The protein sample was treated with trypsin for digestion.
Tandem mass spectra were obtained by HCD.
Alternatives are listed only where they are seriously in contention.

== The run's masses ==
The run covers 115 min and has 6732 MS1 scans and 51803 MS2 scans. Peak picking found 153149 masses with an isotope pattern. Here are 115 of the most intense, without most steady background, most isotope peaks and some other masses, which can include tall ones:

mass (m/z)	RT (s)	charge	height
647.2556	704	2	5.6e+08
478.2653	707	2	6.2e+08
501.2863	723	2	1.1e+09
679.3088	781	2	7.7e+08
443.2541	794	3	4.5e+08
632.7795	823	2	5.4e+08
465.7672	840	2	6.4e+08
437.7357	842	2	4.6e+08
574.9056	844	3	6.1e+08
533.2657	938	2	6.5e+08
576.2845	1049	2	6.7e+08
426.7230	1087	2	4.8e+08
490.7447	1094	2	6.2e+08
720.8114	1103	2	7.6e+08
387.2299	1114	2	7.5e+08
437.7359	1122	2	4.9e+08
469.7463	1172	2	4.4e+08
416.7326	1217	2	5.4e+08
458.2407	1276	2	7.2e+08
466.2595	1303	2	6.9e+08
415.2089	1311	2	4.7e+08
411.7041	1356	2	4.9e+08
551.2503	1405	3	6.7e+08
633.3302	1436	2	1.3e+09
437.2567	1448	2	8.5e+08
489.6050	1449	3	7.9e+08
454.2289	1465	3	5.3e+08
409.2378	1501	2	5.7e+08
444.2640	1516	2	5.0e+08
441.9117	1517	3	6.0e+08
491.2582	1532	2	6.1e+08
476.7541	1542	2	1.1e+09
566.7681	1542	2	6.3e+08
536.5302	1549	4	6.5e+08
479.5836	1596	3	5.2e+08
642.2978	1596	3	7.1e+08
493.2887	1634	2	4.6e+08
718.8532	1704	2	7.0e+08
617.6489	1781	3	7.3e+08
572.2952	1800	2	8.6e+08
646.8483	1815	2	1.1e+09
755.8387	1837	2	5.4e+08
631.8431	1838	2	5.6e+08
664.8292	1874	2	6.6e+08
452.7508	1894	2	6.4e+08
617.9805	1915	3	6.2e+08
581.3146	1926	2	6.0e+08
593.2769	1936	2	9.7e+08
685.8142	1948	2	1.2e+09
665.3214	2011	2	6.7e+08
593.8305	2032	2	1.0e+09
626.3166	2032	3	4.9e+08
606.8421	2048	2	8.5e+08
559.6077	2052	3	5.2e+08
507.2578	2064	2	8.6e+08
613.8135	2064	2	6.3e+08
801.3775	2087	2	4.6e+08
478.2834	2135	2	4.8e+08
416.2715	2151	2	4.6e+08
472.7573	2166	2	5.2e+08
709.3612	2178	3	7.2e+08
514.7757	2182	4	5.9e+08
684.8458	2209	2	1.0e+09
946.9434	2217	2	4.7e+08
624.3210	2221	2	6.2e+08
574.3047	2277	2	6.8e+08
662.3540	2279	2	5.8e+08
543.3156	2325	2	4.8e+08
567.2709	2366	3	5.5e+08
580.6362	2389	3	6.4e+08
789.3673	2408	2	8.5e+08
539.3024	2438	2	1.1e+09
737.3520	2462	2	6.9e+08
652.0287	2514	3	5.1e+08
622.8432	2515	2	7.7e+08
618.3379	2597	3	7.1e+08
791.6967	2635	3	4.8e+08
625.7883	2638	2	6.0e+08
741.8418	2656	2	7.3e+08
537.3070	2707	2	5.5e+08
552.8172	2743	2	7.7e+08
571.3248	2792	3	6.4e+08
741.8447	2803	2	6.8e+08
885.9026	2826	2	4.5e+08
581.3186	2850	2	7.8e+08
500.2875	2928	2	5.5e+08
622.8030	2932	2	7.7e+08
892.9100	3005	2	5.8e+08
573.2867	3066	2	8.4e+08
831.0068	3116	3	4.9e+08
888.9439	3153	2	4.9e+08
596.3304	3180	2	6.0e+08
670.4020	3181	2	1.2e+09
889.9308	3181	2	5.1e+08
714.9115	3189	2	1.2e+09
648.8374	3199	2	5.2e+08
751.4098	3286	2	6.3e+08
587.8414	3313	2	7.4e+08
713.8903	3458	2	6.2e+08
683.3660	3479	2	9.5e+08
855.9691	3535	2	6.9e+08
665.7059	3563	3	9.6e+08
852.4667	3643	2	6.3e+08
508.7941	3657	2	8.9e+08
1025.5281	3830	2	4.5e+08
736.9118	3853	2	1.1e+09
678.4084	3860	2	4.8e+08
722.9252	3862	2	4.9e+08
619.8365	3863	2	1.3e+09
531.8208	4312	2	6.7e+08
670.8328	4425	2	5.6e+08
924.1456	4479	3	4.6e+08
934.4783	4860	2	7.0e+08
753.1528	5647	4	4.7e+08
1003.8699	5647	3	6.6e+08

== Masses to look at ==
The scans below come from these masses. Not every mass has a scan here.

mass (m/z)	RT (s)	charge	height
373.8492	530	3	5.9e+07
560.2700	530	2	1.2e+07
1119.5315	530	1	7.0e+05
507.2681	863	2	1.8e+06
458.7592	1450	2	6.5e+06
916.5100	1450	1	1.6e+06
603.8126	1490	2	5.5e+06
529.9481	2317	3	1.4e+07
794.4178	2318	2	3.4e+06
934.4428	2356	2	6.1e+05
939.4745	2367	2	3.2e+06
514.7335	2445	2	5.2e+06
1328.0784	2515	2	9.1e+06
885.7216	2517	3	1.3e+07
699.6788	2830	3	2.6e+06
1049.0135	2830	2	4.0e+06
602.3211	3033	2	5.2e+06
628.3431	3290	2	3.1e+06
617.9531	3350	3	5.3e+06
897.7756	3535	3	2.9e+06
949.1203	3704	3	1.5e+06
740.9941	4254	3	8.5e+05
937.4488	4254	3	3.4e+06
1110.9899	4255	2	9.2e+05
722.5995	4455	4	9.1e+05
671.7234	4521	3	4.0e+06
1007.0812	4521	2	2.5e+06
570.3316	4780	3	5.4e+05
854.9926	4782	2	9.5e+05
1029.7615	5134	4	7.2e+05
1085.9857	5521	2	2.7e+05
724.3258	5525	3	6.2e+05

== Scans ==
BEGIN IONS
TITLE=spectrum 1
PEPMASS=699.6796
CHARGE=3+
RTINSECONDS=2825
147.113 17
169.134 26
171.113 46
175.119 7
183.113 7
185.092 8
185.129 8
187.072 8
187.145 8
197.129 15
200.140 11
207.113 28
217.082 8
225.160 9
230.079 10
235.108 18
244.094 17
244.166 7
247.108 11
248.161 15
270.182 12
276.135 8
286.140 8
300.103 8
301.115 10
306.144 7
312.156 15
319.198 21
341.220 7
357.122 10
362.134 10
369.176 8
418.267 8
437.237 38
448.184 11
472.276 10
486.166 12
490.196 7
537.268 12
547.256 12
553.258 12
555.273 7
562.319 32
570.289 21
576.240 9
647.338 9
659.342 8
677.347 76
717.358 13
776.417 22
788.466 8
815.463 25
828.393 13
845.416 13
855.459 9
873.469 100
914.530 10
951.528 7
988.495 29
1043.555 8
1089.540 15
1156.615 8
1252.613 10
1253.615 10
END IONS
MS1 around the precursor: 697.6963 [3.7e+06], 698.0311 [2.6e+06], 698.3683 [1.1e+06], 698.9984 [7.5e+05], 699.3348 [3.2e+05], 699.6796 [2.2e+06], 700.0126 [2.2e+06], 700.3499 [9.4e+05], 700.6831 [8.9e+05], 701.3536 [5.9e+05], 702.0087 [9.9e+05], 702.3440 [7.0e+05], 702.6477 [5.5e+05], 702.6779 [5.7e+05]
Putative peptide: VAVADNFQYTDPVDGSVATK
ID confidence: very high, 99%
Peak annotations:
ion	m/z
y1 +K	147.113
y2 +T	248.161
y3 +A	319.198
y4 +V	418.267
y6 +GS	562.319
y7 +D	677.347
y8 +V	776.417
y9 +P	873.469
y9 2+	437.237
y10 +D	988.495
y11 +T	1089.540
y12 +Y	1252.613
b2 +VA	171.113
b3 +V	270.182
b4 +A	341.220
b6 +DN	570.289
b7 +F	717.358
b8 +Q	845.416
y7-H2O	659.342
y9-H2O	855.459
b6-NH3	553.258
b8-NH3	828.393
int. PV-CO	169.134
int. AD	187.072
int. PV	197.129
int. TD	217.082
int. DN	230.079
int. FQ	276.135
int. VAD	286.140
int. ADN	301.115
int. DPV	312.156
int. PVDG	369.176
int. ADNF	448.184
y12 isotope	1253.615

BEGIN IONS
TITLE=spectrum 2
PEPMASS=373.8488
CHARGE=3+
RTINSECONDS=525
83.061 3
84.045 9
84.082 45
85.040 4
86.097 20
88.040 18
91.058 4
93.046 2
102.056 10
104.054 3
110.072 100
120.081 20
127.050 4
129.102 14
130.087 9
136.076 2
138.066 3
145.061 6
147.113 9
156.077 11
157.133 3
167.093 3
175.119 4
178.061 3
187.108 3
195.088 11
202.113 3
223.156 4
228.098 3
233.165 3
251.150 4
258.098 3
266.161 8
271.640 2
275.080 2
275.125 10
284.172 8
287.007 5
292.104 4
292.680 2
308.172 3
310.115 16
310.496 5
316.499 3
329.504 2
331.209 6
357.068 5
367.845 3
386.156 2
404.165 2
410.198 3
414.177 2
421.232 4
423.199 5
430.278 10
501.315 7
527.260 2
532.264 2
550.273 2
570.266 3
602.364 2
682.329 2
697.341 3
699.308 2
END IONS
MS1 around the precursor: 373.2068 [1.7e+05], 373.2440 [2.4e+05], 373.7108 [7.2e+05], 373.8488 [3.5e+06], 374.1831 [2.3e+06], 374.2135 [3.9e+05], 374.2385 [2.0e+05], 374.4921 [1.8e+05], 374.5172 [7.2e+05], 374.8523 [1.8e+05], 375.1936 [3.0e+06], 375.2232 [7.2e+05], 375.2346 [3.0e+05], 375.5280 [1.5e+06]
Putative peptide: DGHLFEHHK
ID confidence: very high, 99%
Peak annotations:
ion	m/z
y1 +K	147.113
y2 +H	284.172
y3 +H	421.232
y4 +E	550.273
y5 +F	697.341
y7 3+ +HL	316.499
b3 +DGH	310.115
b4 +L	423.199
b5 +F	570.266
b6 +E	699.308
y1-H2O	129.102
y1-NH3	130.087
y2-H2O	266.161
y4-H2O	532.264
b3-H2O	292.104
a1	88.040
a2	145.061
p-H2O 3+	367.845
int. GH-CO	167.093
int. GH	195.088
int. HL-CO	223.156
int. HL	251.150
int. HH	275.125
int. GHL	308.172
int. EHH-H2O	386.156
int. EHH	404.165
int. FEH	414.177
int. HLFE	527.260
E-H2O immonium	84.045
K-NH3 immonium	84.082
L/I immonium	86.097
E immonium	102.056
H immonium	110.072
F immonium	120.081

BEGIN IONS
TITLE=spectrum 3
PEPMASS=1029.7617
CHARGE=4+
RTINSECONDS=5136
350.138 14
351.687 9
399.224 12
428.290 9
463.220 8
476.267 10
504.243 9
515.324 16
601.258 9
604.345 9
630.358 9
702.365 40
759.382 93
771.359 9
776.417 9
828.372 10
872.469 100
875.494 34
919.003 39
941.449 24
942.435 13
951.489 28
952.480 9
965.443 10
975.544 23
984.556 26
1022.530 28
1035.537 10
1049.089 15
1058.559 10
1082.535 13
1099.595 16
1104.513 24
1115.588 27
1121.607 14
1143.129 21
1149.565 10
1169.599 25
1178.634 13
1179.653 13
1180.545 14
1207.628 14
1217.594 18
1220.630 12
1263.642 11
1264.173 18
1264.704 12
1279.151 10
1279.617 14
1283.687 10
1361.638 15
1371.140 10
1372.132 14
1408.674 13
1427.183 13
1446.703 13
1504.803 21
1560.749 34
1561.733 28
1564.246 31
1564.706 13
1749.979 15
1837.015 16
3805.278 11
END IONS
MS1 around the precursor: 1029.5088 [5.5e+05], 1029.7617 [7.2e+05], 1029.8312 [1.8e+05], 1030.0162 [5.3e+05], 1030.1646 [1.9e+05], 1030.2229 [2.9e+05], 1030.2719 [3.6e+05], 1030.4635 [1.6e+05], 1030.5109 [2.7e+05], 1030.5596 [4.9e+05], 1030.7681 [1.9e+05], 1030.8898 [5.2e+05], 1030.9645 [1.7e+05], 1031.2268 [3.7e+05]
Putative peptide: AVYQNHDIYLLDDPMSAVDAHVGSQLFGSVIGPEGMLR via the M+1 peak
ID confidence: high, 90%
Peak annotations:
ion	m/z
y4	476.267
y6 +PE	702.365
y6 2+	351.687
y7 +G	759.382
y8 +I	872.469
y10 +SV	1058.559
y11 +G	1115.588
y20 2+	1035.537
b7	828.372
b8 +I	941.449
b9 +Y	1104.513
b10 +L	1217.594
b13 +LDD	1560.749
b26 2+	1427.183
y24-H2O 2+	1220.630
b17-NH3 2+	965.443
b25-H2O 2+	1361.638
b29-NH3 2+	1564.246

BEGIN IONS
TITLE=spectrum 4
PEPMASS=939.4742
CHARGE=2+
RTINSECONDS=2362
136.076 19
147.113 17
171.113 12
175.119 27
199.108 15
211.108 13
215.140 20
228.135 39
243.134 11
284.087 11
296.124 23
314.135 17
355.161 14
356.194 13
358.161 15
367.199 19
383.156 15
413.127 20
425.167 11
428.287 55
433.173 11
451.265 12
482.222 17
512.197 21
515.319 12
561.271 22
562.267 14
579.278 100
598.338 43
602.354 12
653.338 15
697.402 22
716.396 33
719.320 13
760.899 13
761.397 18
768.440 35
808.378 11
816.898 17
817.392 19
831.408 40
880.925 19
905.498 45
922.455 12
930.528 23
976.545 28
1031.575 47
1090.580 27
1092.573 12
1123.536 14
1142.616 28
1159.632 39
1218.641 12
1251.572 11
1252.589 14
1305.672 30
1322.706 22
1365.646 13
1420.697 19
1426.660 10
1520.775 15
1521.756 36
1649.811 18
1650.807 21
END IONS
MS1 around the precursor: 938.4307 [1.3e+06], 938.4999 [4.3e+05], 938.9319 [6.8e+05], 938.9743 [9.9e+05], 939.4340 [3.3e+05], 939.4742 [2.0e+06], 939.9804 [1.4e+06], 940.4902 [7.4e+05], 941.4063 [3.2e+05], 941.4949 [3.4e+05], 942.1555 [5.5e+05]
Putative peptide: LEDPTYQTTINSSPALK
ID confidence: high, 90%
Peak annotations:
ion	m/z
y1 +K	147.113
y4 +PAL	428.287
y5 +S	515.319
y6 +S	602.354
y7 +N	716.396
y9 +TI	930.528
y10 +T	1031.575
y11 +Q	1159.632
y12 +Y	1322.706
y14 2+ +PT	760.899
b2 +LE	243.134
b3 +D	358.161
b6 +PTY	719.320
y11-NH3	1142.616
y12-NH3	1305.672
y12-NH3 2+	653.338
a2	215.140
int. DPT-H2O	296.124
int. DPT	314.135
Y immonium	136.076
y14 2+ isotope	761.397
Looks chimeric with: VQQTDSQNAHAVFYLR [z=2] - y1 175.119, b2 228.135, b3 356.194, y3 451.265, y4 598.338, y5 697.402, y6 768.440, y7 905.498, y9 1090.580, y10 1218.641, y12 1420.697, y14 1649.811

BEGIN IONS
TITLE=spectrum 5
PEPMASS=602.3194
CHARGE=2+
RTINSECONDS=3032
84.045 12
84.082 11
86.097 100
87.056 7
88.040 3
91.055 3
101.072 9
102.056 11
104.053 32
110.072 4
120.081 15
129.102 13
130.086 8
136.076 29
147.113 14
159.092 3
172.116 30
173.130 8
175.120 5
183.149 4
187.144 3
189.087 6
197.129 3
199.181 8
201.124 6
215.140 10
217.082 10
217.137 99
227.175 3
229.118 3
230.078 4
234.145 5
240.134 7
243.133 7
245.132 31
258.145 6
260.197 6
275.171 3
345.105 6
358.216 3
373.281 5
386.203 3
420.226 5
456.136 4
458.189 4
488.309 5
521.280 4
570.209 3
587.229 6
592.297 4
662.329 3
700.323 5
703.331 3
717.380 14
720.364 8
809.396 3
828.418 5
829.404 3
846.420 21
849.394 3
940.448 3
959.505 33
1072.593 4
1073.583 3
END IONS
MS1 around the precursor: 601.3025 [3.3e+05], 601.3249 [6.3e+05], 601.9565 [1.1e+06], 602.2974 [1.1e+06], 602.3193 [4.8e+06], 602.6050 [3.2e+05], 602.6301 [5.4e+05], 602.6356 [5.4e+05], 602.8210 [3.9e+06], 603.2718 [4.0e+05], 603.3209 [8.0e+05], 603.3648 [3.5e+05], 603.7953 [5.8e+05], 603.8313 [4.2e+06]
Putative peptide: MLLENDDLLK
ID confidence: very high, 99%
Peak annotations:
ion	m/z
y1 +K	147.113
y2 +L	260.197
y3 +L	373.281
y4 +D	488.309
y6 +ND	717.380
y7 +E	846.420
y8 +L	959.505
y9 +L	1072.593
b2 +ML	245.132
b3 +L	358.216
y1-H2O	129.102
y1-NH3	130.086
y7-H2O	828.418
a2	217.137
int. LL-CO	199.181
int. DL-CO	201.124
int. LE-CO	215.140
int. LL	227.175
int. DL	229.118
int. ND	230.078
int. LE	243.133
int. NDD	345.105
int. NDDL	458.189
E-H2O immonium	84.045
K-NH3 immonium	84.082
L/I immonium	86.097
N immonium	87.056
D immonium	88.040
E immonium	102.056
M immonium	104.053

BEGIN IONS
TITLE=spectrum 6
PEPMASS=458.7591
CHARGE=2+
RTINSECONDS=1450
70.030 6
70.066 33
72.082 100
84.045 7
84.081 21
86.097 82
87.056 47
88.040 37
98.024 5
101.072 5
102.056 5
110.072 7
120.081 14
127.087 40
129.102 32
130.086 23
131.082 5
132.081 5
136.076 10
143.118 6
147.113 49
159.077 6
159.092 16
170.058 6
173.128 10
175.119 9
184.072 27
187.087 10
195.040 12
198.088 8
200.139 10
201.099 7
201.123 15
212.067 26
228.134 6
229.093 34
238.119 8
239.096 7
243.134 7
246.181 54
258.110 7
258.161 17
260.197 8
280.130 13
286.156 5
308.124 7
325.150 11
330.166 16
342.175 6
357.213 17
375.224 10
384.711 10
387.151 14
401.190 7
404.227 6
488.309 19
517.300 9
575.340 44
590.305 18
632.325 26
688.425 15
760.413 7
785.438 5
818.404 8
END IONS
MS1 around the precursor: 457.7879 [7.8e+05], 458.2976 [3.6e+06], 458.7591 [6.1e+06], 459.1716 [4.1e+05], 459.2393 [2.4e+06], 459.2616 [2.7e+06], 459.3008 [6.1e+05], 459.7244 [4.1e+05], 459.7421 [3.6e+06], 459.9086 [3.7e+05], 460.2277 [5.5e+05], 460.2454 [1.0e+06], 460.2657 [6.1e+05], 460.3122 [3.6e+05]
Putative peptide: NNLSLEVK
ID confidence: very high, 99%
Peak annotations:
ion	m/z
y1 +K	147.113
y2 +V	246.181
y3 +E	375.224
y4 +L	488.309
y5 +S	575.340
y6 +L	688.425
b2 +NN	229.093
b3 +L	342.175
y1-H2O	129.102
y1-NH3	130.086
y3-H2O	357.213
y7-NH3	785.438
b2-NH3	212.067
b3-NH3	325.150
a1	87.056
a2	201.099
int. LS-CO	173.128
int. NL-CO	200.139
int. LS	201.123
int. NL	228.134
int. LE	243.134
int. SLE	330.166
V immonium	72.082
E-H2O immonium	84.045
K-NH3 immonium	84.081
L/I immonium	86.097
E immonium	102.056

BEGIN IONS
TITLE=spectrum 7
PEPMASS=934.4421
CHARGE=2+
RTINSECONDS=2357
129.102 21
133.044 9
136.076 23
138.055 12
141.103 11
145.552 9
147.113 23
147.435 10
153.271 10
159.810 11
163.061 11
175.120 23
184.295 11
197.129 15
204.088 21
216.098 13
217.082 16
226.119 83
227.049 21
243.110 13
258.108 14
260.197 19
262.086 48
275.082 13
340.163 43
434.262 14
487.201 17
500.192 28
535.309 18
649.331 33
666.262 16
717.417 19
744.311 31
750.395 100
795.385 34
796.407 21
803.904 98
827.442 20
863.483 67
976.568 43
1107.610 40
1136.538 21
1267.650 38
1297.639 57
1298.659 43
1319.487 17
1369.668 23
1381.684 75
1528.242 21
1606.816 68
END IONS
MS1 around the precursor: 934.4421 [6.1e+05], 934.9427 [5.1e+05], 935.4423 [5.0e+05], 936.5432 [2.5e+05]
Putative peptide: TC(+57.02)PQNC(+57.02)MLITNTSSLK
ID confidence: very high, 99%
Peak annotations:
ion	m/z
y1 +K	147.113
y2 +L	260.197
y4 +SS	434.262
y5 +T	535.309
y7 +TN	750.395
y8 +I	863.483
y9 +L	976.568
y10 +M	1107.610
y11 +C(+57.02)	1267.650
y12 +N	1381.684
y14 +PQ	1606.816
y14 2+	803.904
b2 +TC(+57.02)	262.086
b4 +PQ	487.201
y1-H2O	129.102
y14-NH3 2+	795.385
int. TN	216.098
int. PQ	226.119
int. QN	243.110
int. NC(+57.02)	275.082
int. PQN	340.163
int. C(+57.02)PQN	500.192
C(cam) immonium	133.044

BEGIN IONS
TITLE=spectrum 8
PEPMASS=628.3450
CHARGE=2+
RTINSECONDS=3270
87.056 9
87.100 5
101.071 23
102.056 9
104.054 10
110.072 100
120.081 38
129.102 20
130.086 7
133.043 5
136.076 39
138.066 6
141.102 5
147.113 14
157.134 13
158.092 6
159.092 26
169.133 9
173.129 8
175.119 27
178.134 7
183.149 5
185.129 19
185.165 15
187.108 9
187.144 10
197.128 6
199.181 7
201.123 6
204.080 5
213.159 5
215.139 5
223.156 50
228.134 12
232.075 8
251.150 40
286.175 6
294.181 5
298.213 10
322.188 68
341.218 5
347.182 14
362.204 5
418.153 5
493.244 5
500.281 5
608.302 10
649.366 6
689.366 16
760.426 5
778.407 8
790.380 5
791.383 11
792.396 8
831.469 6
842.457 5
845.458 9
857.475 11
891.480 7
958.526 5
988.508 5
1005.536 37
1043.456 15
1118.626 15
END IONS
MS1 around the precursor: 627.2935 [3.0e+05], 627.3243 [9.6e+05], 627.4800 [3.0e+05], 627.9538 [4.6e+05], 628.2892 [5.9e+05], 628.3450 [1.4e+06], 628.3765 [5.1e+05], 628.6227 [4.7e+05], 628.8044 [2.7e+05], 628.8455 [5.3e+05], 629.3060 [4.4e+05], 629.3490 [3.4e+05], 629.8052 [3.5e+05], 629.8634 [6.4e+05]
Putative peptide: HLNLEVLDFR
ID confidence: very high, 99%
Peak annotations:
ion	m/z
y1 +R	175.119
y2 +F	322.188
y5 +VLD	649.366
y6 +E	778.407
y8 +NL	1005.536
y9 +L	1118.626
b2 +HL	251.150
y1-NH3	158.092
y8-NH3	988.508
b3-H2O	347.182
b6-NH3	689.366
a2	223.156
int. VL-CO	185.165
int. VL	213.159
int. LN	228.134
int. LNL	341.218
N immonium	87.056
E immonium	102.056
H immonium	110.072
F immonium	120.081

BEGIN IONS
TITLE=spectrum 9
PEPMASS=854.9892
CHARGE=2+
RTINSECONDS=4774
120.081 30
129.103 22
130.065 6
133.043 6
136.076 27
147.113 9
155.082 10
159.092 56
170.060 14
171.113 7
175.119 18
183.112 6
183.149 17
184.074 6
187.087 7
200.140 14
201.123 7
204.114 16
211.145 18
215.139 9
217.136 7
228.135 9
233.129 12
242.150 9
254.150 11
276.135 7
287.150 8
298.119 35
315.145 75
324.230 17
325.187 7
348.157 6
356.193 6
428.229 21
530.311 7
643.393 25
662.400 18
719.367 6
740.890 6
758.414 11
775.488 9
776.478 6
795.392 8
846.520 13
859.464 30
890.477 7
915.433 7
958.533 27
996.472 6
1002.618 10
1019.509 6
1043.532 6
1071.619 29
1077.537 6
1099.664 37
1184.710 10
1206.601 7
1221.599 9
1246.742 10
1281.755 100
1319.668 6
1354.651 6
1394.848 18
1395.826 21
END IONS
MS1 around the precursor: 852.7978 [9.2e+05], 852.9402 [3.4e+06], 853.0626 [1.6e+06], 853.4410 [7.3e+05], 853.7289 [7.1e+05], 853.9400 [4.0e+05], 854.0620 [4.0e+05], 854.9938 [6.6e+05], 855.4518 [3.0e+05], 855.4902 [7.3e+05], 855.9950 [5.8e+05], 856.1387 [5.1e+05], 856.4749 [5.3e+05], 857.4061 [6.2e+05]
Putative peptide: WQLPILVTDLNIQR
ID confidence: very high, 99%
Peak annotations:
ion	m/z
y1 +R	175.119
y4 +NIQ	530.311
y5 +L	643.393
y6 +D	758.414
y7 +T	859.464
y8 +V	958.533
y9 +L	1071.619
y10 +I	1184.710
y11 +P	1281.755
y12 +L	1394.848
b2 +WQ	315.145
b3 +L	428.229
b2-NH3	298.119
a2	287.150
int. VT-H2O	183.112
int. LP-CO	183.149
int. LN-CO	200.140
int. VT	201.123
int. LP	211.145
int. LN	228.135
int. QL	242.150
int. LPI	324.230
int. NIQ	356.193
W immonium	159.092

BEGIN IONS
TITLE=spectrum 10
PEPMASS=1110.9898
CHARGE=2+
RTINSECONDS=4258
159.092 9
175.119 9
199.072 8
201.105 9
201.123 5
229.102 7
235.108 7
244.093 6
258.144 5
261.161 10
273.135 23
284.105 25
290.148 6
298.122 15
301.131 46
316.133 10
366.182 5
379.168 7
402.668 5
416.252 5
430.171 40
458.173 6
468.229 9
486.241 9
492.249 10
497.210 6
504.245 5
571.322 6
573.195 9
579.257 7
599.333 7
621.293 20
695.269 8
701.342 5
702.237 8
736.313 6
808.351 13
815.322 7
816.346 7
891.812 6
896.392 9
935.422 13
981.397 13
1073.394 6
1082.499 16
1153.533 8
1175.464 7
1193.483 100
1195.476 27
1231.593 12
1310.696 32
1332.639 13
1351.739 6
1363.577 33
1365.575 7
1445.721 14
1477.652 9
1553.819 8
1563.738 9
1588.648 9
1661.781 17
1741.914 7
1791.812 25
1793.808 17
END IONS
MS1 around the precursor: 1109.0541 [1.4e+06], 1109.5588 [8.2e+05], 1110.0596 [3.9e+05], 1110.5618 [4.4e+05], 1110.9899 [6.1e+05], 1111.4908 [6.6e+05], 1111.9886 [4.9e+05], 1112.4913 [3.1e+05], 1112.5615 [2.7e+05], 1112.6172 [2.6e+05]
Putative peptide: NWEPMSIGIPDMNDEICEK
ID confidence: very high, 99%
Peak annotations:
ion	m/z
y3 +CEK	379.168
y4 +I	492.249
y5 +E	621.293
y6 +D	736.313
y8 +MN	981.397
y10 +PD	1193.483
y12 +GI	1363.577
y16	1791.812
y16 2+	896.392
b2 +NW	301.131
b3 +E	430.171
y2-H2O	258.144
y10-H2O	1175.464
b2-NH3	284.105
a2	273.135
int. PM-CO	201.105
int. SI	201.123
int. PM	229.102
int. PMS-H2O	298.122
int. PMS	316.133
int. PDMN	458.173
int. PMSIG	486.241
int. PDMND	573.195
int. PDMNDE	702.237
W immonium	159.092

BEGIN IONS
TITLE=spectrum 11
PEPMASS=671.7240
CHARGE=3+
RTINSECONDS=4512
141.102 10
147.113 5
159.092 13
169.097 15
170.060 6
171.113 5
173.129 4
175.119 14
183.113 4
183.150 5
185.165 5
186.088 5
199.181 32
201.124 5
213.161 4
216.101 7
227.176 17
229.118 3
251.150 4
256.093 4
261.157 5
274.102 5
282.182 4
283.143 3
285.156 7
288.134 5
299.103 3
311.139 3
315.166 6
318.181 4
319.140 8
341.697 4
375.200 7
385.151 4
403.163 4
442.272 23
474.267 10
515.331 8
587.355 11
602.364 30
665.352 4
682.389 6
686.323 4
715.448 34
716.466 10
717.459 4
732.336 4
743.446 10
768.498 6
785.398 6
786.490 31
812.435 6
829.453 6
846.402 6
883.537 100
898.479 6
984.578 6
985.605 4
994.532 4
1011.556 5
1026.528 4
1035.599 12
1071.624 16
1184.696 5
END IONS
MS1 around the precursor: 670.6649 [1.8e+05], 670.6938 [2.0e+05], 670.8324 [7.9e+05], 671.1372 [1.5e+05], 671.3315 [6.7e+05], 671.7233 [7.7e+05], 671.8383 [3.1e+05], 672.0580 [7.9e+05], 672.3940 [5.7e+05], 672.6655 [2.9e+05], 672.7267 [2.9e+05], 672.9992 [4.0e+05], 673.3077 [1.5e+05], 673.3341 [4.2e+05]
Putative peptide: LIVGQNGFLSTPALSNLIR
ID confidence: very high, 99%
Peak annotations:
ion	m/z
y1 +R	175.119
y4 +NLI	515.331
y5 +S	602.364
y6 +L	715.448
y7 +A	786.490
y8 +P	883.537
y8 2+	442.272
y9 +T	984.578
y10 +S	1071.624
y11 +L	1184.696
b2 +LI	227.176
b7	682.389
b8 +F	829.453
b8-NH3	812.435
b10-H2O	1011.556
a2	199.181
int. PA-CO	141.102
int. PA	169.097
int. LS-CO	173.129
int. LS-H2O	183.113
int. IV-CO	185.165
int. GQ	186.088
int. LS	201.124
int. IV	213.161
int. PAL	282.182
int. VGQ	285.156
int. LSN	315.166
int. GFL	318.181
int. NGF	319.140

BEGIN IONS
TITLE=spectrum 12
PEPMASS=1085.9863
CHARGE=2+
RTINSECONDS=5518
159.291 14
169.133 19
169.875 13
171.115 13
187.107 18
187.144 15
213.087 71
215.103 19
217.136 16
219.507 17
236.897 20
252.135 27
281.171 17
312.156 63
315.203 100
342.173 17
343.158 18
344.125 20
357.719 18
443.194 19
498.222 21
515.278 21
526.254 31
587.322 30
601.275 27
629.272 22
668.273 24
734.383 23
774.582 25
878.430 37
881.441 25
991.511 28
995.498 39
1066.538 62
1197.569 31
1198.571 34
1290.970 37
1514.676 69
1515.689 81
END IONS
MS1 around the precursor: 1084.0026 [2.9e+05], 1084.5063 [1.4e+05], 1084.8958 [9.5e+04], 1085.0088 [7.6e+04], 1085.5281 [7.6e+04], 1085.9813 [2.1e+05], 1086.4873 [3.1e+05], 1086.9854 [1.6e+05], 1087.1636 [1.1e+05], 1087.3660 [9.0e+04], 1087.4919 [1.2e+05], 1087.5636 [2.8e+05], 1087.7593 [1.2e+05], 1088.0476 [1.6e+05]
Putative peptide: VDMPDVGEMMANFFGGSAPAK
ID confidence: very high, 99%
Peak annotations:
ion	m/z
y3 +PAK	315.203
y7	587.322
y8 +F	734.383
y9 +F	881.441
y10 +N	995.498
y11 +A	1066.538
y12 +M	1197.569
y15 +GEM	1514.676
b2 +VD	215.103
b4 +MP	443.194
a2	187.107
int. PDV	312.156
int. DMP	344.125
int. PDVGE	498.222
y12 isotope	1198.571
y15 isotope	1515.689

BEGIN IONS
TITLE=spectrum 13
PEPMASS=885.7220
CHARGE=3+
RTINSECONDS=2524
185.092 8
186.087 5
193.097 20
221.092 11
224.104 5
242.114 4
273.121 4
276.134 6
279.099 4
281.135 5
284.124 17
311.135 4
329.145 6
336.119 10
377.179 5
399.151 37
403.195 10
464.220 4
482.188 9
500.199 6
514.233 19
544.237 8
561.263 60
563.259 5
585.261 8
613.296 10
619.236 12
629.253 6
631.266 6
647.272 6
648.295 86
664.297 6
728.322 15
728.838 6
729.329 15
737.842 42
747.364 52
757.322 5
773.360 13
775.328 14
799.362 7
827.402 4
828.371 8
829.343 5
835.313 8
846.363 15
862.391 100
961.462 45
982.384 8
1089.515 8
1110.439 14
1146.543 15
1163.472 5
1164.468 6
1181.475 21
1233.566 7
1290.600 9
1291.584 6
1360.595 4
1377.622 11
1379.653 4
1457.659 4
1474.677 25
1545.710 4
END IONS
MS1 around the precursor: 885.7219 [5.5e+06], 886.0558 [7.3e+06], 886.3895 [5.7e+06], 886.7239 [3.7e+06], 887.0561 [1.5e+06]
Putative peptide: GYDPGEDTFQAPSGSGQVDVSPSSDR
ID confidence: very high, 99%
Peak annotations:
ion	m/z
y3 +SDR	377.179
y5 +PS	561.263
y5 2+	281.135
y6 +S	648.295
y7 +V	747.364
y8 +D	862.391
y9 +V	961.462
y10 +Q	1089.515
y11 +G	1146.543
y12 +S	1233.566
y13 +G	1290.600
y14 +S	1377.622
y15 +P	1474.677
y15 2+	737.842
y16 +A	1545.710
y16 2+	773.360
b2 +GY	221.092
b3 +D	336.119
b6 +PGE	619.236
b8 +DT	835.313
b9 +F	982.384
b10 +Q	1110.439
b11 +A	1181.475
y2-NH3	273.121
y5-NH3	544.237
y6-NH3	631.266
y14-NH3	1360.595
y15-NH3	1457.659
y15-H2O 2+	728.838
y15-NH3 2+	729.329
b11-H2O	1163.472
a2	193.097
int. PS	185.092
int. GQ	186.087
int. PSG-H2O	224.104
int. PSG	242.114
int. FQ	276.134
int. YD	279.099
int. PGE	284.124
int. PSGS	329.145
int. DPGE	399.151
int. PGEDT	500.199
int. PGEDTF	647.272
b11-H2O isotope	1164.468

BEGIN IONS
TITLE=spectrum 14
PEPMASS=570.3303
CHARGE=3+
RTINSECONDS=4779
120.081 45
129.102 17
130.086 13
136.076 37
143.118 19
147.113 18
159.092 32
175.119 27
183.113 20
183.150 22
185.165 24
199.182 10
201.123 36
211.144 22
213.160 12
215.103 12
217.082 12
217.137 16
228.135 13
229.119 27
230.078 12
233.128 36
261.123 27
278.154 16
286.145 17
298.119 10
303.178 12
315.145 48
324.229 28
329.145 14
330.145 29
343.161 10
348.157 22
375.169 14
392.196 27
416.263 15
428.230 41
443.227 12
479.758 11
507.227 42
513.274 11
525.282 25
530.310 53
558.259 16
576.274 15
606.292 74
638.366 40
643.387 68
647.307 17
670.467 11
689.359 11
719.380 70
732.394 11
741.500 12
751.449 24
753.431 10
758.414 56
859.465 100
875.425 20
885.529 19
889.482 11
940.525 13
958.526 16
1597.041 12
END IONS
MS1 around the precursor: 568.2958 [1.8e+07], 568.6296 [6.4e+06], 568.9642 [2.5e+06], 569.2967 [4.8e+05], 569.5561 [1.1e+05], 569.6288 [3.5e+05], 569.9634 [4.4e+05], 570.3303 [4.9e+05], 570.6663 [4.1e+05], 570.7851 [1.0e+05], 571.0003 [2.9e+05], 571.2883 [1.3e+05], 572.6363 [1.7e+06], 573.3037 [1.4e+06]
Same neutral mass as scan 9, in a different charge state and at about the same time. Recurring here: scan 9's b2, b3, y1, y4, y5, y6, y7 and y8.
Putative peptide: WQLPILVTDLNIQR
ID confidence: very high, 99%
Peak annotations:
ion	m/z
y1 +R	175.119
y2 +Q	303.178
y3 +I	416.263
y4 +N	530.310
y5 +L	643.387
y6 +D	758.414
y7 +T	859.465
y8 +V	958.526
b2 +WQ	315.145
b3 +L	428.230
b4 +P	525.282
b5 +I	638.366
b6 +L	751.449
y4-NH3	513.274
y8-H2O	940.525
y13-NH3 2+	753.431
b2-NH3	298.119
int. LPI	324.229
int. DLN	343.161
W immonium	159.092
Looks chimeric with: IDPYSLEGILVDNMK [z=3] - y1 147.113, b2 229.119, y2 278.154, y3 392.196, y4 507.227, y5 606.292, y6 719.380, y8 889.482

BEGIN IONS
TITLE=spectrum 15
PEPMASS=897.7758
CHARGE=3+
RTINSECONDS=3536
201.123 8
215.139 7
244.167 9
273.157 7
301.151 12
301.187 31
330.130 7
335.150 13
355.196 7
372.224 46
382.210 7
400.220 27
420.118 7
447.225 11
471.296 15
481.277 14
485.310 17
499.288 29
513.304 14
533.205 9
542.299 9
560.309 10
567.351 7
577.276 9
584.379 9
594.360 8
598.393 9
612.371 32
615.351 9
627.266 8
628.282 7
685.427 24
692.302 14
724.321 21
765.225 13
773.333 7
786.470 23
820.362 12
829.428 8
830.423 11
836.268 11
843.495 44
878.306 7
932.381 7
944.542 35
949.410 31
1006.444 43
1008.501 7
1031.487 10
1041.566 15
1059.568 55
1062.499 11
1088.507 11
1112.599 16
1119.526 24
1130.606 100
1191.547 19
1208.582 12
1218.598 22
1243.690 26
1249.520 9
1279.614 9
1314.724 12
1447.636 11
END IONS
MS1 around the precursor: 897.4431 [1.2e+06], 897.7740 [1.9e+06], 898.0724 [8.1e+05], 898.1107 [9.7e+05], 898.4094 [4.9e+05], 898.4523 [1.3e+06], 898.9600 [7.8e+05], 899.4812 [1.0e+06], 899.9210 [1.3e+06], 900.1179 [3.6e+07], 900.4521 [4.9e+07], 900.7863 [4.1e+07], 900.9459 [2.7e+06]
Putative peptide: no reliable match

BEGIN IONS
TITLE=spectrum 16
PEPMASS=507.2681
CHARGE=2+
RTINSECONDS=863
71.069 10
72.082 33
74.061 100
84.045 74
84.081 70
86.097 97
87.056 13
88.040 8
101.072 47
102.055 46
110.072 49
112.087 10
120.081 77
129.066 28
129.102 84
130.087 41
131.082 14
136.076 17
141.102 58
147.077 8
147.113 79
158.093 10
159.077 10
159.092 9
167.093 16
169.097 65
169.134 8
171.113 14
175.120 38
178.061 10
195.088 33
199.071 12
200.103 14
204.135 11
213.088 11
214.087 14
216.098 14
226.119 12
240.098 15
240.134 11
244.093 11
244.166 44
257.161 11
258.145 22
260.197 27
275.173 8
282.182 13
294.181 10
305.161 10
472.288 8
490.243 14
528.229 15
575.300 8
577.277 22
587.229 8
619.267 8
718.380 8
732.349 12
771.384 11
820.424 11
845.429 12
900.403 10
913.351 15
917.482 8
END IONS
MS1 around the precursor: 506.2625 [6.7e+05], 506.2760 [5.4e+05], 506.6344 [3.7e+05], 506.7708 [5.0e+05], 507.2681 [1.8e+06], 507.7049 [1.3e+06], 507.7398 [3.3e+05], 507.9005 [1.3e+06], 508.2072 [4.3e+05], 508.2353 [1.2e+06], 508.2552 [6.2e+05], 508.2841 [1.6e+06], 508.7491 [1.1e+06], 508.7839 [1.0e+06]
Putative peptide: PAIINDDQK
ID confidence: very high, 99%
Peak annotations:
ion	m/z
y1 +K	147.113
y2 +Q	275.173
y5 +NDD	619.267
y6 +I	732.349
y7 +I	845.429
b2 +PA	169.097
b3 +I	282.182
y1-H2O	129.102
y1-NH3	130.087
y2-H2O	257.161
y2-NH3	258.145
a2	141.102
Q-NH3 immonium	84.045
K-NH3 immonium	84.081
L/I immonium	86.097
N immonium	87.056
D immonium	88.040
Q immonium	101.072

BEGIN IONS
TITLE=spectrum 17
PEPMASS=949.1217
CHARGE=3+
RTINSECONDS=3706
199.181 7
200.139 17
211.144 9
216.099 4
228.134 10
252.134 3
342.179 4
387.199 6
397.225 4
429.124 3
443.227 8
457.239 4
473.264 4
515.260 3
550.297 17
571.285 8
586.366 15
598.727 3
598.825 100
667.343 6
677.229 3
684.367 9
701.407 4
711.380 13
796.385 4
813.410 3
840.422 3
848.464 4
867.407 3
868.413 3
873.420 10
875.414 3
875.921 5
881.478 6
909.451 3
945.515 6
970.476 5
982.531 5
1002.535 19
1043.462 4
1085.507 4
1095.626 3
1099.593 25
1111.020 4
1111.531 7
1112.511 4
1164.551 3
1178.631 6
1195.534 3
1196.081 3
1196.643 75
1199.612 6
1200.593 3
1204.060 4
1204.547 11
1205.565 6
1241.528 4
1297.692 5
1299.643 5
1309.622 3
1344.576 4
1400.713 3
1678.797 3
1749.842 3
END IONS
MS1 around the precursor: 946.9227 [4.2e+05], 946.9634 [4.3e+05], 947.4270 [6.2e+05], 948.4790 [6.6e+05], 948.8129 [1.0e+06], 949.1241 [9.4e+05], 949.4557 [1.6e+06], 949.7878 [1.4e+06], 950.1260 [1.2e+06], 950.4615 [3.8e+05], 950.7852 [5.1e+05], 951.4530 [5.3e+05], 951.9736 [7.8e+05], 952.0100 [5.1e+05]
Putative peptide: NINTQIEDDSETSTTPPGPFDANLLR
ID confidence: very high, 99%
Peak annotations:
ion	m/z
y5	586.366
y7 +FD	848.464
y8 +P	945.515
y8 2+	473.264
y9 +G	1002.535
y10 +P	1099.593
y10 2+	550.297
y11 +P	1196.643
y11 2+	598.825
y12 +T	1297.692
y24 2+	1309.622
b2 +NI	228.134
b3 +N	342.179
b4 +T	443.227
b5 +Q	571.285
b6 +I	684.367
b7 +E	813.410
b9 +DD	1043.462
y11-H2O	1178.631
b6-NH3	667.343
b7-NH3	796.385
b11-H2O	1241.528
a2	200.139
int. NT	216.099
int. PPG	252.134
int. INTQ	457.239

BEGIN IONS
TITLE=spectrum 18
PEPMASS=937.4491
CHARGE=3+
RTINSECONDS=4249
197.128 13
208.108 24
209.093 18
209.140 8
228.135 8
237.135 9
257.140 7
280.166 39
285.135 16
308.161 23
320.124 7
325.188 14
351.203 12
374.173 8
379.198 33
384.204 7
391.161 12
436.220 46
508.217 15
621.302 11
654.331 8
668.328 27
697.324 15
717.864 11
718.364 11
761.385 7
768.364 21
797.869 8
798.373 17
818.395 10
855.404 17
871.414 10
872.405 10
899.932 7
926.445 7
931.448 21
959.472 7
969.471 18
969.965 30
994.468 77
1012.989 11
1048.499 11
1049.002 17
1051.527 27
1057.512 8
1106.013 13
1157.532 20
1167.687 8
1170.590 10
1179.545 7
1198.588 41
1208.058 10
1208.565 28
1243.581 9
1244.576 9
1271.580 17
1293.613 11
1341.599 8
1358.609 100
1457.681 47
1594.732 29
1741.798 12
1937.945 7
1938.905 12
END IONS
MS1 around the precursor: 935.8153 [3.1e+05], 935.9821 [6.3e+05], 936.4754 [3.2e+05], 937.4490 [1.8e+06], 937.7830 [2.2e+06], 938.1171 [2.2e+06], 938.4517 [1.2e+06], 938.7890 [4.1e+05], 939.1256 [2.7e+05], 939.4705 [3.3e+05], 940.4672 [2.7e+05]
Putative peptide: QPVAGFDASPVFHVSNYPEFISMDR
ID confidence: very high, 99%
Peak annotations:
ion	m/z
y4	508.217
y5 +I	621.302
y6 +F	768.364
y8 +PE	994.468
y9 +Y	1157.532
y10 +N	1271.580
y11 +S	1358.609
y12 +V	1457.681
y13 +H	1594.732
y13 2+	797.869
y14 +F	1741.798
y14 2+	871.414
y16 +PV	1937.945
y16 2+	969.471
y17 2+ +S	1012.989
y18 2+ +A	1048.499
y19 2+ +D	1106.013
y20 2+ +F	1179.545
y21 2+ +G	1208.058
y22 2+ +A	1243.581
b3 +QPV	325.188
y11-NH3	1341.599
b2-H2O	208.108
b2-NH3	209.093
b3-NH3	308.161
b4-NH3	379.198
b5-NH3	436.220
b7-H2O	697.324
b9-H2O	855.404
b11-H2O	1051.527
b12-H2O	1198.588
b13-H2O 2+	668.328
b14-H2O 2+	717.864
b14-NH3 2+	718.364
b15-H2O 2+	761.385
b16-H2O 2+	818.395
b17-H2O 2+	899.932
p-H2O 3+	931.448
int. PV	197.128
int. HV-CO	209.140
int. VAG	228.135
int. HV	237.135
int. FH-CO	257.140
int. FH	285.135
int. GFD	320.124
int. PEF	374.173
int. VFH	384.204
int. AGFD	391.161
y16 2+ isotope	969.965
y18 2+ isotope	1049.002
y21 2+ isotope	1208.565

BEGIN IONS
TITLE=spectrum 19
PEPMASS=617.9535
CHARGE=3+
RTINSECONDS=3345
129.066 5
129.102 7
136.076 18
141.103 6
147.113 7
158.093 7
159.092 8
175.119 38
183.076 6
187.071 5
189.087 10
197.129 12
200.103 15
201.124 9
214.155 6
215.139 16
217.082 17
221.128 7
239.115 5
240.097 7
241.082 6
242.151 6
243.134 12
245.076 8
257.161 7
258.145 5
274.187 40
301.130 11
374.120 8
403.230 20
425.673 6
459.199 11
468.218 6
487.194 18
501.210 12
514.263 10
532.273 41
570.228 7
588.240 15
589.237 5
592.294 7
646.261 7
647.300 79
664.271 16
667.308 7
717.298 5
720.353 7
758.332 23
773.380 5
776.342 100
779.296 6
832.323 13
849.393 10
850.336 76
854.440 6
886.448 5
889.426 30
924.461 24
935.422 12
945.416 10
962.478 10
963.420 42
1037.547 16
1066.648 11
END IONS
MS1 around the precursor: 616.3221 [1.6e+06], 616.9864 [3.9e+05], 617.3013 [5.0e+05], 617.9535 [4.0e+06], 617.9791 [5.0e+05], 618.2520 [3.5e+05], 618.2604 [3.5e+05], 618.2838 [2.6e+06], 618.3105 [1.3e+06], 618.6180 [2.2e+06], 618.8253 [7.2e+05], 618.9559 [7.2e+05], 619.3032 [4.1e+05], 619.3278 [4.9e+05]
Putative peptide: ADYHTFDILEDEEVR
ID confidence: very high, 99%
Peak annotations:
ion	m/z
y1 +R	175.119
y2 +V	274.187
y3 +E	403.230
y4 +E	532.273
y5 +D	647.300
y6 +E	776.342
y7 +L	889.426
b2 +AD	187.071
b4 +YH	487.194
b5 +T	588.240
b7 +FD	850.336
b7 2+	425.673
b8 +I	963.420
y1-NH3	158.093
y2-NH3	257.161
y4-H2O	514.263
y6-H2O	758.332
b5-H2O	570.228
b6-H2O	717.298
b7-H2O	832.323
b8-H2O	945.416
a4	459.199
a8	935.422
int. LE-CO	215.139
int. HT	239.115
int. LE	243.134
int. ED	245.076
int. YH	301.130
int. EDE	374.120
int. HTFD	501.210
Y immonium	136.076
Looks chimeric with: SEITFNAQLEQSTEQK [z=3] - y1 147.113, b2 217.082, y5 592.294, y6 720.353, y7 849.393, y8 962.478

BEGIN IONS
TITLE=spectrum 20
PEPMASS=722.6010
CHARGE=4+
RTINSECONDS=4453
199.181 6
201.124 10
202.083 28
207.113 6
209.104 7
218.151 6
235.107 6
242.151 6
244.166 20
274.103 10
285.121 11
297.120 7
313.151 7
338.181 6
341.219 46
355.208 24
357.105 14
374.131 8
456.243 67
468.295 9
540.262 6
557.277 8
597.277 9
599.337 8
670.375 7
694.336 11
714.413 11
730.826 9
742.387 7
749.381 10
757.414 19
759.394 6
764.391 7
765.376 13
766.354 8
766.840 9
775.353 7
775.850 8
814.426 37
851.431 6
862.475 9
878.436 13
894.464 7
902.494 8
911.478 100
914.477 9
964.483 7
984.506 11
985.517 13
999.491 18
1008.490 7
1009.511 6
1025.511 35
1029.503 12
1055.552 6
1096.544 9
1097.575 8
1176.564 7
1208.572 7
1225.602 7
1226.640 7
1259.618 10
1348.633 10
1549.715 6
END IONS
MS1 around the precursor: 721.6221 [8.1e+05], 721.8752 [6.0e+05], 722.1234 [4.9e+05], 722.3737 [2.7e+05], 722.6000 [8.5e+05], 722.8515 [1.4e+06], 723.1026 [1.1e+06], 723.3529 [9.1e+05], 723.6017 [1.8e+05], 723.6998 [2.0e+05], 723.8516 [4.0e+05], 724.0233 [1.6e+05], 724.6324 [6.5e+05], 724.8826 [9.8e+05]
Putative peptide: SNGDFDTALTHFTAAIEANPGSAMLHAK
ID confidence: very high, 99%
Peak annotations:
ion	m/z
y2 +AK	218.151
y3 +H	355.208
y4 +L	468.295
y5 +M	599.337
y6 +A	670.375
y7 +S	757.414
y8 +G	814.426
y9 +P	911.478
y9 2+	456.243
y10 +N	1025.511
y11 +A	1096.544
y12 +E	1225.602
b2 +SN	202.083
b4 +GD	374.131
b15	1549.715
b15 2+	775.353
y2-NH3	201.124
y3-NH3	338.181
y9-NH3	894.464
y10-NH3	1008.490
y11-NH3 2+	540.262
y12-NH3	1208.572
b4-NH3	357.105
b14-H2O 2+	730.826
b15-H2O 2+	766.354
b15-NH3 2+	766.840
int. HA	209.104
int. PGSA	313.151
int. PGSAML	557.277
b15 2+ isotope	775.850

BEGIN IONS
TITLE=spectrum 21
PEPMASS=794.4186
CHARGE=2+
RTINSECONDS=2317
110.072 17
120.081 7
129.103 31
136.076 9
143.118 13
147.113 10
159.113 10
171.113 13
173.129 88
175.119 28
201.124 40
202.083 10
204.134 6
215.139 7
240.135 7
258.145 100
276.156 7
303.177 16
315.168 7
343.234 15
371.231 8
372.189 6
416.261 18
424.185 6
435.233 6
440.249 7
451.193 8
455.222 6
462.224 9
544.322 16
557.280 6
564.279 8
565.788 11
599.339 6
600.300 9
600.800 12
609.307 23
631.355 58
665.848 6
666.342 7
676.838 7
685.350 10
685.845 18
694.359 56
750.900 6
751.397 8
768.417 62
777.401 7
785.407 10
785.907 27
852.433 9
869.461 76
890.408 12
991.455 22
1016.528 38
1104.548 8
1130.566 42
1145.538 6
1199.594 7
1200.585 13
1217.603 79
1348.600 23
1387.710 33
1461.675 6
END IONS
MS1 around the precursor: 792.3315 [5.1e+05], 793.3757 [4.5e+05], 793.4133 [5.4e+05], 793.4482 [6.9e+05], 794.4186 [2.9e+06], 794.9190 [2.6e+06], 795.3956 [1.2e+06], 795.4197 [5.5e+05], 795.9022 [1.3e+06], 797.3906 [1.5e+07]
Putative peptide: SIGLSNFTHSQIQR
ID confidence: very high, 99%
Peak annotations:
ion	m/z
y1 +R	175.119
y2 +Q	303.177
y3 +I	416.261
y4 +Q	544.322
y5 +S	631.355
y6 +H	768.417
y7 +T	869.461
y7 2+	435.233
y8 +F	1016.528
y9 +N	1130.566
y9 2+	565.788
y10 +S	1217.603
y10 2+	609.307
y11 2+ +L	665.848
y12 +G	1387.710
y12 2+	694.359
y13 2+ +I	750.900
b2 +SI	201.124
b3 +G	258.145
b4 +L	371.231
y7-NH3	852.433
y9-NH3 2+	557.280
y10-H2O	1199.594
y10-NH3	1200.585
y10-H2O 2+	600.300
y12-H2O 2+	685.350
y12-NH3 2+	685.845
b3-H2O	240.135
b5-H2O	440.249
a2	173.129
a4	343.234
p-H2O 2+	785.407
p-NH3 2+	785.907
int. IG-CO	143.118
int. IG	171.113
int. SN	202.083
int. LSN	315.168
int. GLSN	372.189
H immonium	110.072
F immonium	120.081
y10-H2O 2+ isotope	600.800
y13 2+ isotope	751.397

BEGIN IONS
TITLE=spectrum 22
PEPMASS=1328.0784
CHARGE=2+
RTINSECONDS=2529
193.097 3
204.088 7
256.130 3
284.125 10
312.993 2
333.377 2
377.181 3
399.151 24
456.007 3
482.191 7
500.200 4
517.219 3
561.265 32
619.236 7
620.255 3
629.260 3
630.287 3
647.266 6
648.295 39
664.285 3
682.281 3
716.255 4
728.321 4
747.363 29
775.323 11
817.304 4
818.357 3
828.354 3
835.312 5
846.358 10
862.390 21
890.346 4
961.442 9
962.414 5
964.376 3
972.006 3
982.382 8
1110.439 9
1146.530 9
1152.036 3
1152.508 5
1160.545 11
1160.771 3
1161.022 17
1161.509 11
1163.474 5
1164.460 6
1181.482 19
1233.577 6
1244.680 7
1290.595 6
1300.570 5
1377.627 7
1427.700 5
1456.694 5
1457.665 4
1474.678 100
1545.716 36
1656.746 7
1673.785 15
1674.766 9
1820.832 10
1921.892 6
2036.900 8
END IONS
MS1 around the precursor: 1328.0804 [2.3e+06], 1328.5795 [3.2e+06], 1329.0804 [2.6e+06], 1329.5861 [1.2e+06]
The same neutral mass as scan 13, at another charge and at about the same time. Recurring here: that scan's y7, y8, y11, y12, y13, y14, y15 and y16.
Putative peptide: GYDPGEDTFQAPSGSGQVDVSPSSDR
ID confidence: very high, 99%
Peak annotations:
ion	m/z
y3 +SDR	377.181
y5 +PS	561.265
y6 +S	648.295
y7 +V	747.363
y8 +D	862.390
y11 +GQV	1146.530
y12 +S	1233.577
y13 +G	1290.595
y14 +S	1377.627
y15 +P	1474.678
y16 +A	1545.716
y17 +Q	1673.785
y18 +F	1820.832
y19 +T	1921.892
y20 +D	2036.900
b6	619.236
b8 +DT	835.312
b9 +F	982.382
b10 +Q	1110.439
b11 +A	1181.482
y6-H2O	630.287
y15-NH3	1457.665
y17-NH3	1656.746
b7-H2O	716.255
b8-H2O	817.304
b9-H2O	964.376
b11-H2O	1163.474
b11-NH3	1164.460
a2	193.097
int. APS	256.130
int. PGE	284.125
int. DPGE	399.151
int. PGEDT	500.200
int. PGEDTF	647.266

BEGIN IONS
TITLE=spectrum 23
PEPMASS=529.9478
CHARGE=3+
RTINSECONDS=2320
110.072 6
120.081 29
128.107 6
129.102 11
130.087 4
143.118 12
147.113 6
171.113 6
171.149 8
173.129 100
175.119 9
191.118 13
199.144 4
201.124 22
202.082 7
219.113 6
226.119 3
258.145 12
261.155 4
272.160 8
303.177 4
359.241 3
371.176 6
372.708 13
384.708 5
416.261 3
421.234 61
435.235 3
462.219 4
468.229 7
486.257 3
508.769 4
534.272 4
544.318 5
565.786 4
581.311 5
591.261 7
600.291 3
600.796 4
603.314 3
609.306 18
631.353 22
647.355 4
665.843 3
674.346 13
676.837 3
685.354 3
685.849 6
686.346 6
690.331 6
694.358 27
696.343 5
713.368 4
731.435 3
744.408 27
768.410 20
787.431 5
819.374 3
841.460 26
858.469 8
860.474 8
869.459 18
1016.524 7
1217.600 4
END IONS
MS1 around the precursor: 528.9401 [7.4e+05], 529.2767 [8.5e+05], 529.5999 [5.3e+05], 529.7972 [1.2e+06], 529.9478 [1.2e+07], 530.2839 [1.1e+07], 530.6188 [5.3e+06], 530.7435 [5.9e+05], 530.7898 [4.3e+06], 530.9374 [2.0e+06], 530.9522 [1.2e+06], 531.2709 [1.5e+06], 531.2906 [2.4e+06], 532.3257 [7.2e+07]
The same neutral mass as scan 21, at another charge and at about the same time. The peaks in common include that scan's y7, y7 2+, y8, y9 2+, y10, y10 2+, y11 2+ and y12 2+.
Putative peptide: SIGLSNFTHSQIQR
ID confidence: very high, 99%
Peak annotations:
ion	m/z
y1 +R	175.119
y2 +Q	303.177
y3 +I	416.261
y4 +Q	544.318
y5 +S	631.353
y6 +H	768.410
y6 2+	384.708
y7 +T	869.459
y7 2+	435.235
y8 +F	1016.524
y8 2+	508.769
y9 2+ +N	565.786
y10 +S	1217.600
y10 2+	609.306
y11 2+ +L	665.843
y12 2+ +G	694.358
b2 +SI	201.124
b3 +G	258.145
y10-H2O 2+	600.291
y10-NH3 2+	600.796
y12-H2O 2+	685.354
y12-NH3 2+	685.849
a2	173.129
int. IG-CO	143.118
int. IG	171.113
int. SN	202.082
H immonium	110.072
F immonium	120.081
y12-NH3 2+ isotope	686.346

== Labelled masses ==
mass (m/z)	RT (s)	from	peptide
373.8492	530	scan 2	DGHLFEHHK
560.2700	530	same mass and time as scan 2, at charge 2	DGHLFEHHK
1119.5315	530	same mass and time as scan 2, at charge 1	DGHLFEHHK
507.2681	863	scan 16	PAIINDDQK
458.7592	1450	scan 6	NNLSLEVK
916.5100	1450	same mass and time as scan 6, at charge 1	NNLSLEVK
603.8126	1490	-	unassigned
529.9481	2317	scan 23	SIGLSNFTHSQIQR
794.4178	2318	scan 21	SIGLSNFTHSQIQR
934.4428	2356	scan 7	TC(+57.02)PQNC(+57.02)MLITNTSSLK
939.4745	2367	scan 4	LEDPTYQTTINSSPALK
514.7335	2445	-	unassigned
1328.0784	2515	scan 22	GYDPGEDTFQAPSGSGQVDVSPSSDR
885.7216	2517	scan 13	GYDPGEDTFQAPSGSGQVDVSPSSDR
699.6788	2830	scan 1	VAVADNFQYTDPVDGSVATK
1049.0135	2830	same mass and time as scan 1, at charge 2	VAVADNFQYTDPVDGSVATK
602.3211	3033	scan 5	MLLENDDLLK
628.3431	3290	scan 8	HLNLEVLDFR
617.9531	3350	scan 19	ADYHTFDILEDEEVR
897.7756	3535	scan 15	unassigned
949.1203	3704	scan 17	NINTQIEDDSETSTTPPGPFDANLLR
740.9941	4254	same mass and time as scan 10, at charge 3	NWEPMSIGIPDMNDEICEK
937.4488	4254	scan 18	QPVAGFDASPVFHVSNYPEFISMDR
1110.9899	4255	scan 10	NWEPMSIGIPDMNDEICEK
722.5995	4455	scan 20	SNGDFDTALTHFTAAIEANPGSAMLHAK
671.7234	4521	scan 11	LIVGQNGFLSTPALSNLIR
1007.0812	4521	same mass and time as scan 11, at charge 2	LIVGQNGFLSTPALSNLIR
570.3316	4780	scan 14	WQLPILVTDLNIQR
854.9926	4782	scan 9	WQLPILVTDLNIQR
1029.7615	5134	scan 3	AVYQNHDIYLLDDPMSAVDAHVGSQLFGSVIGPEGMLR via the M+1 peak
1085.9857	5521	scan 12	VDMPDVGEMMANFFGGSAPAK
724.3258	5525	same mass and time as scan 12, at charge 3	VDMPDVGEMMANFFGGSAPAK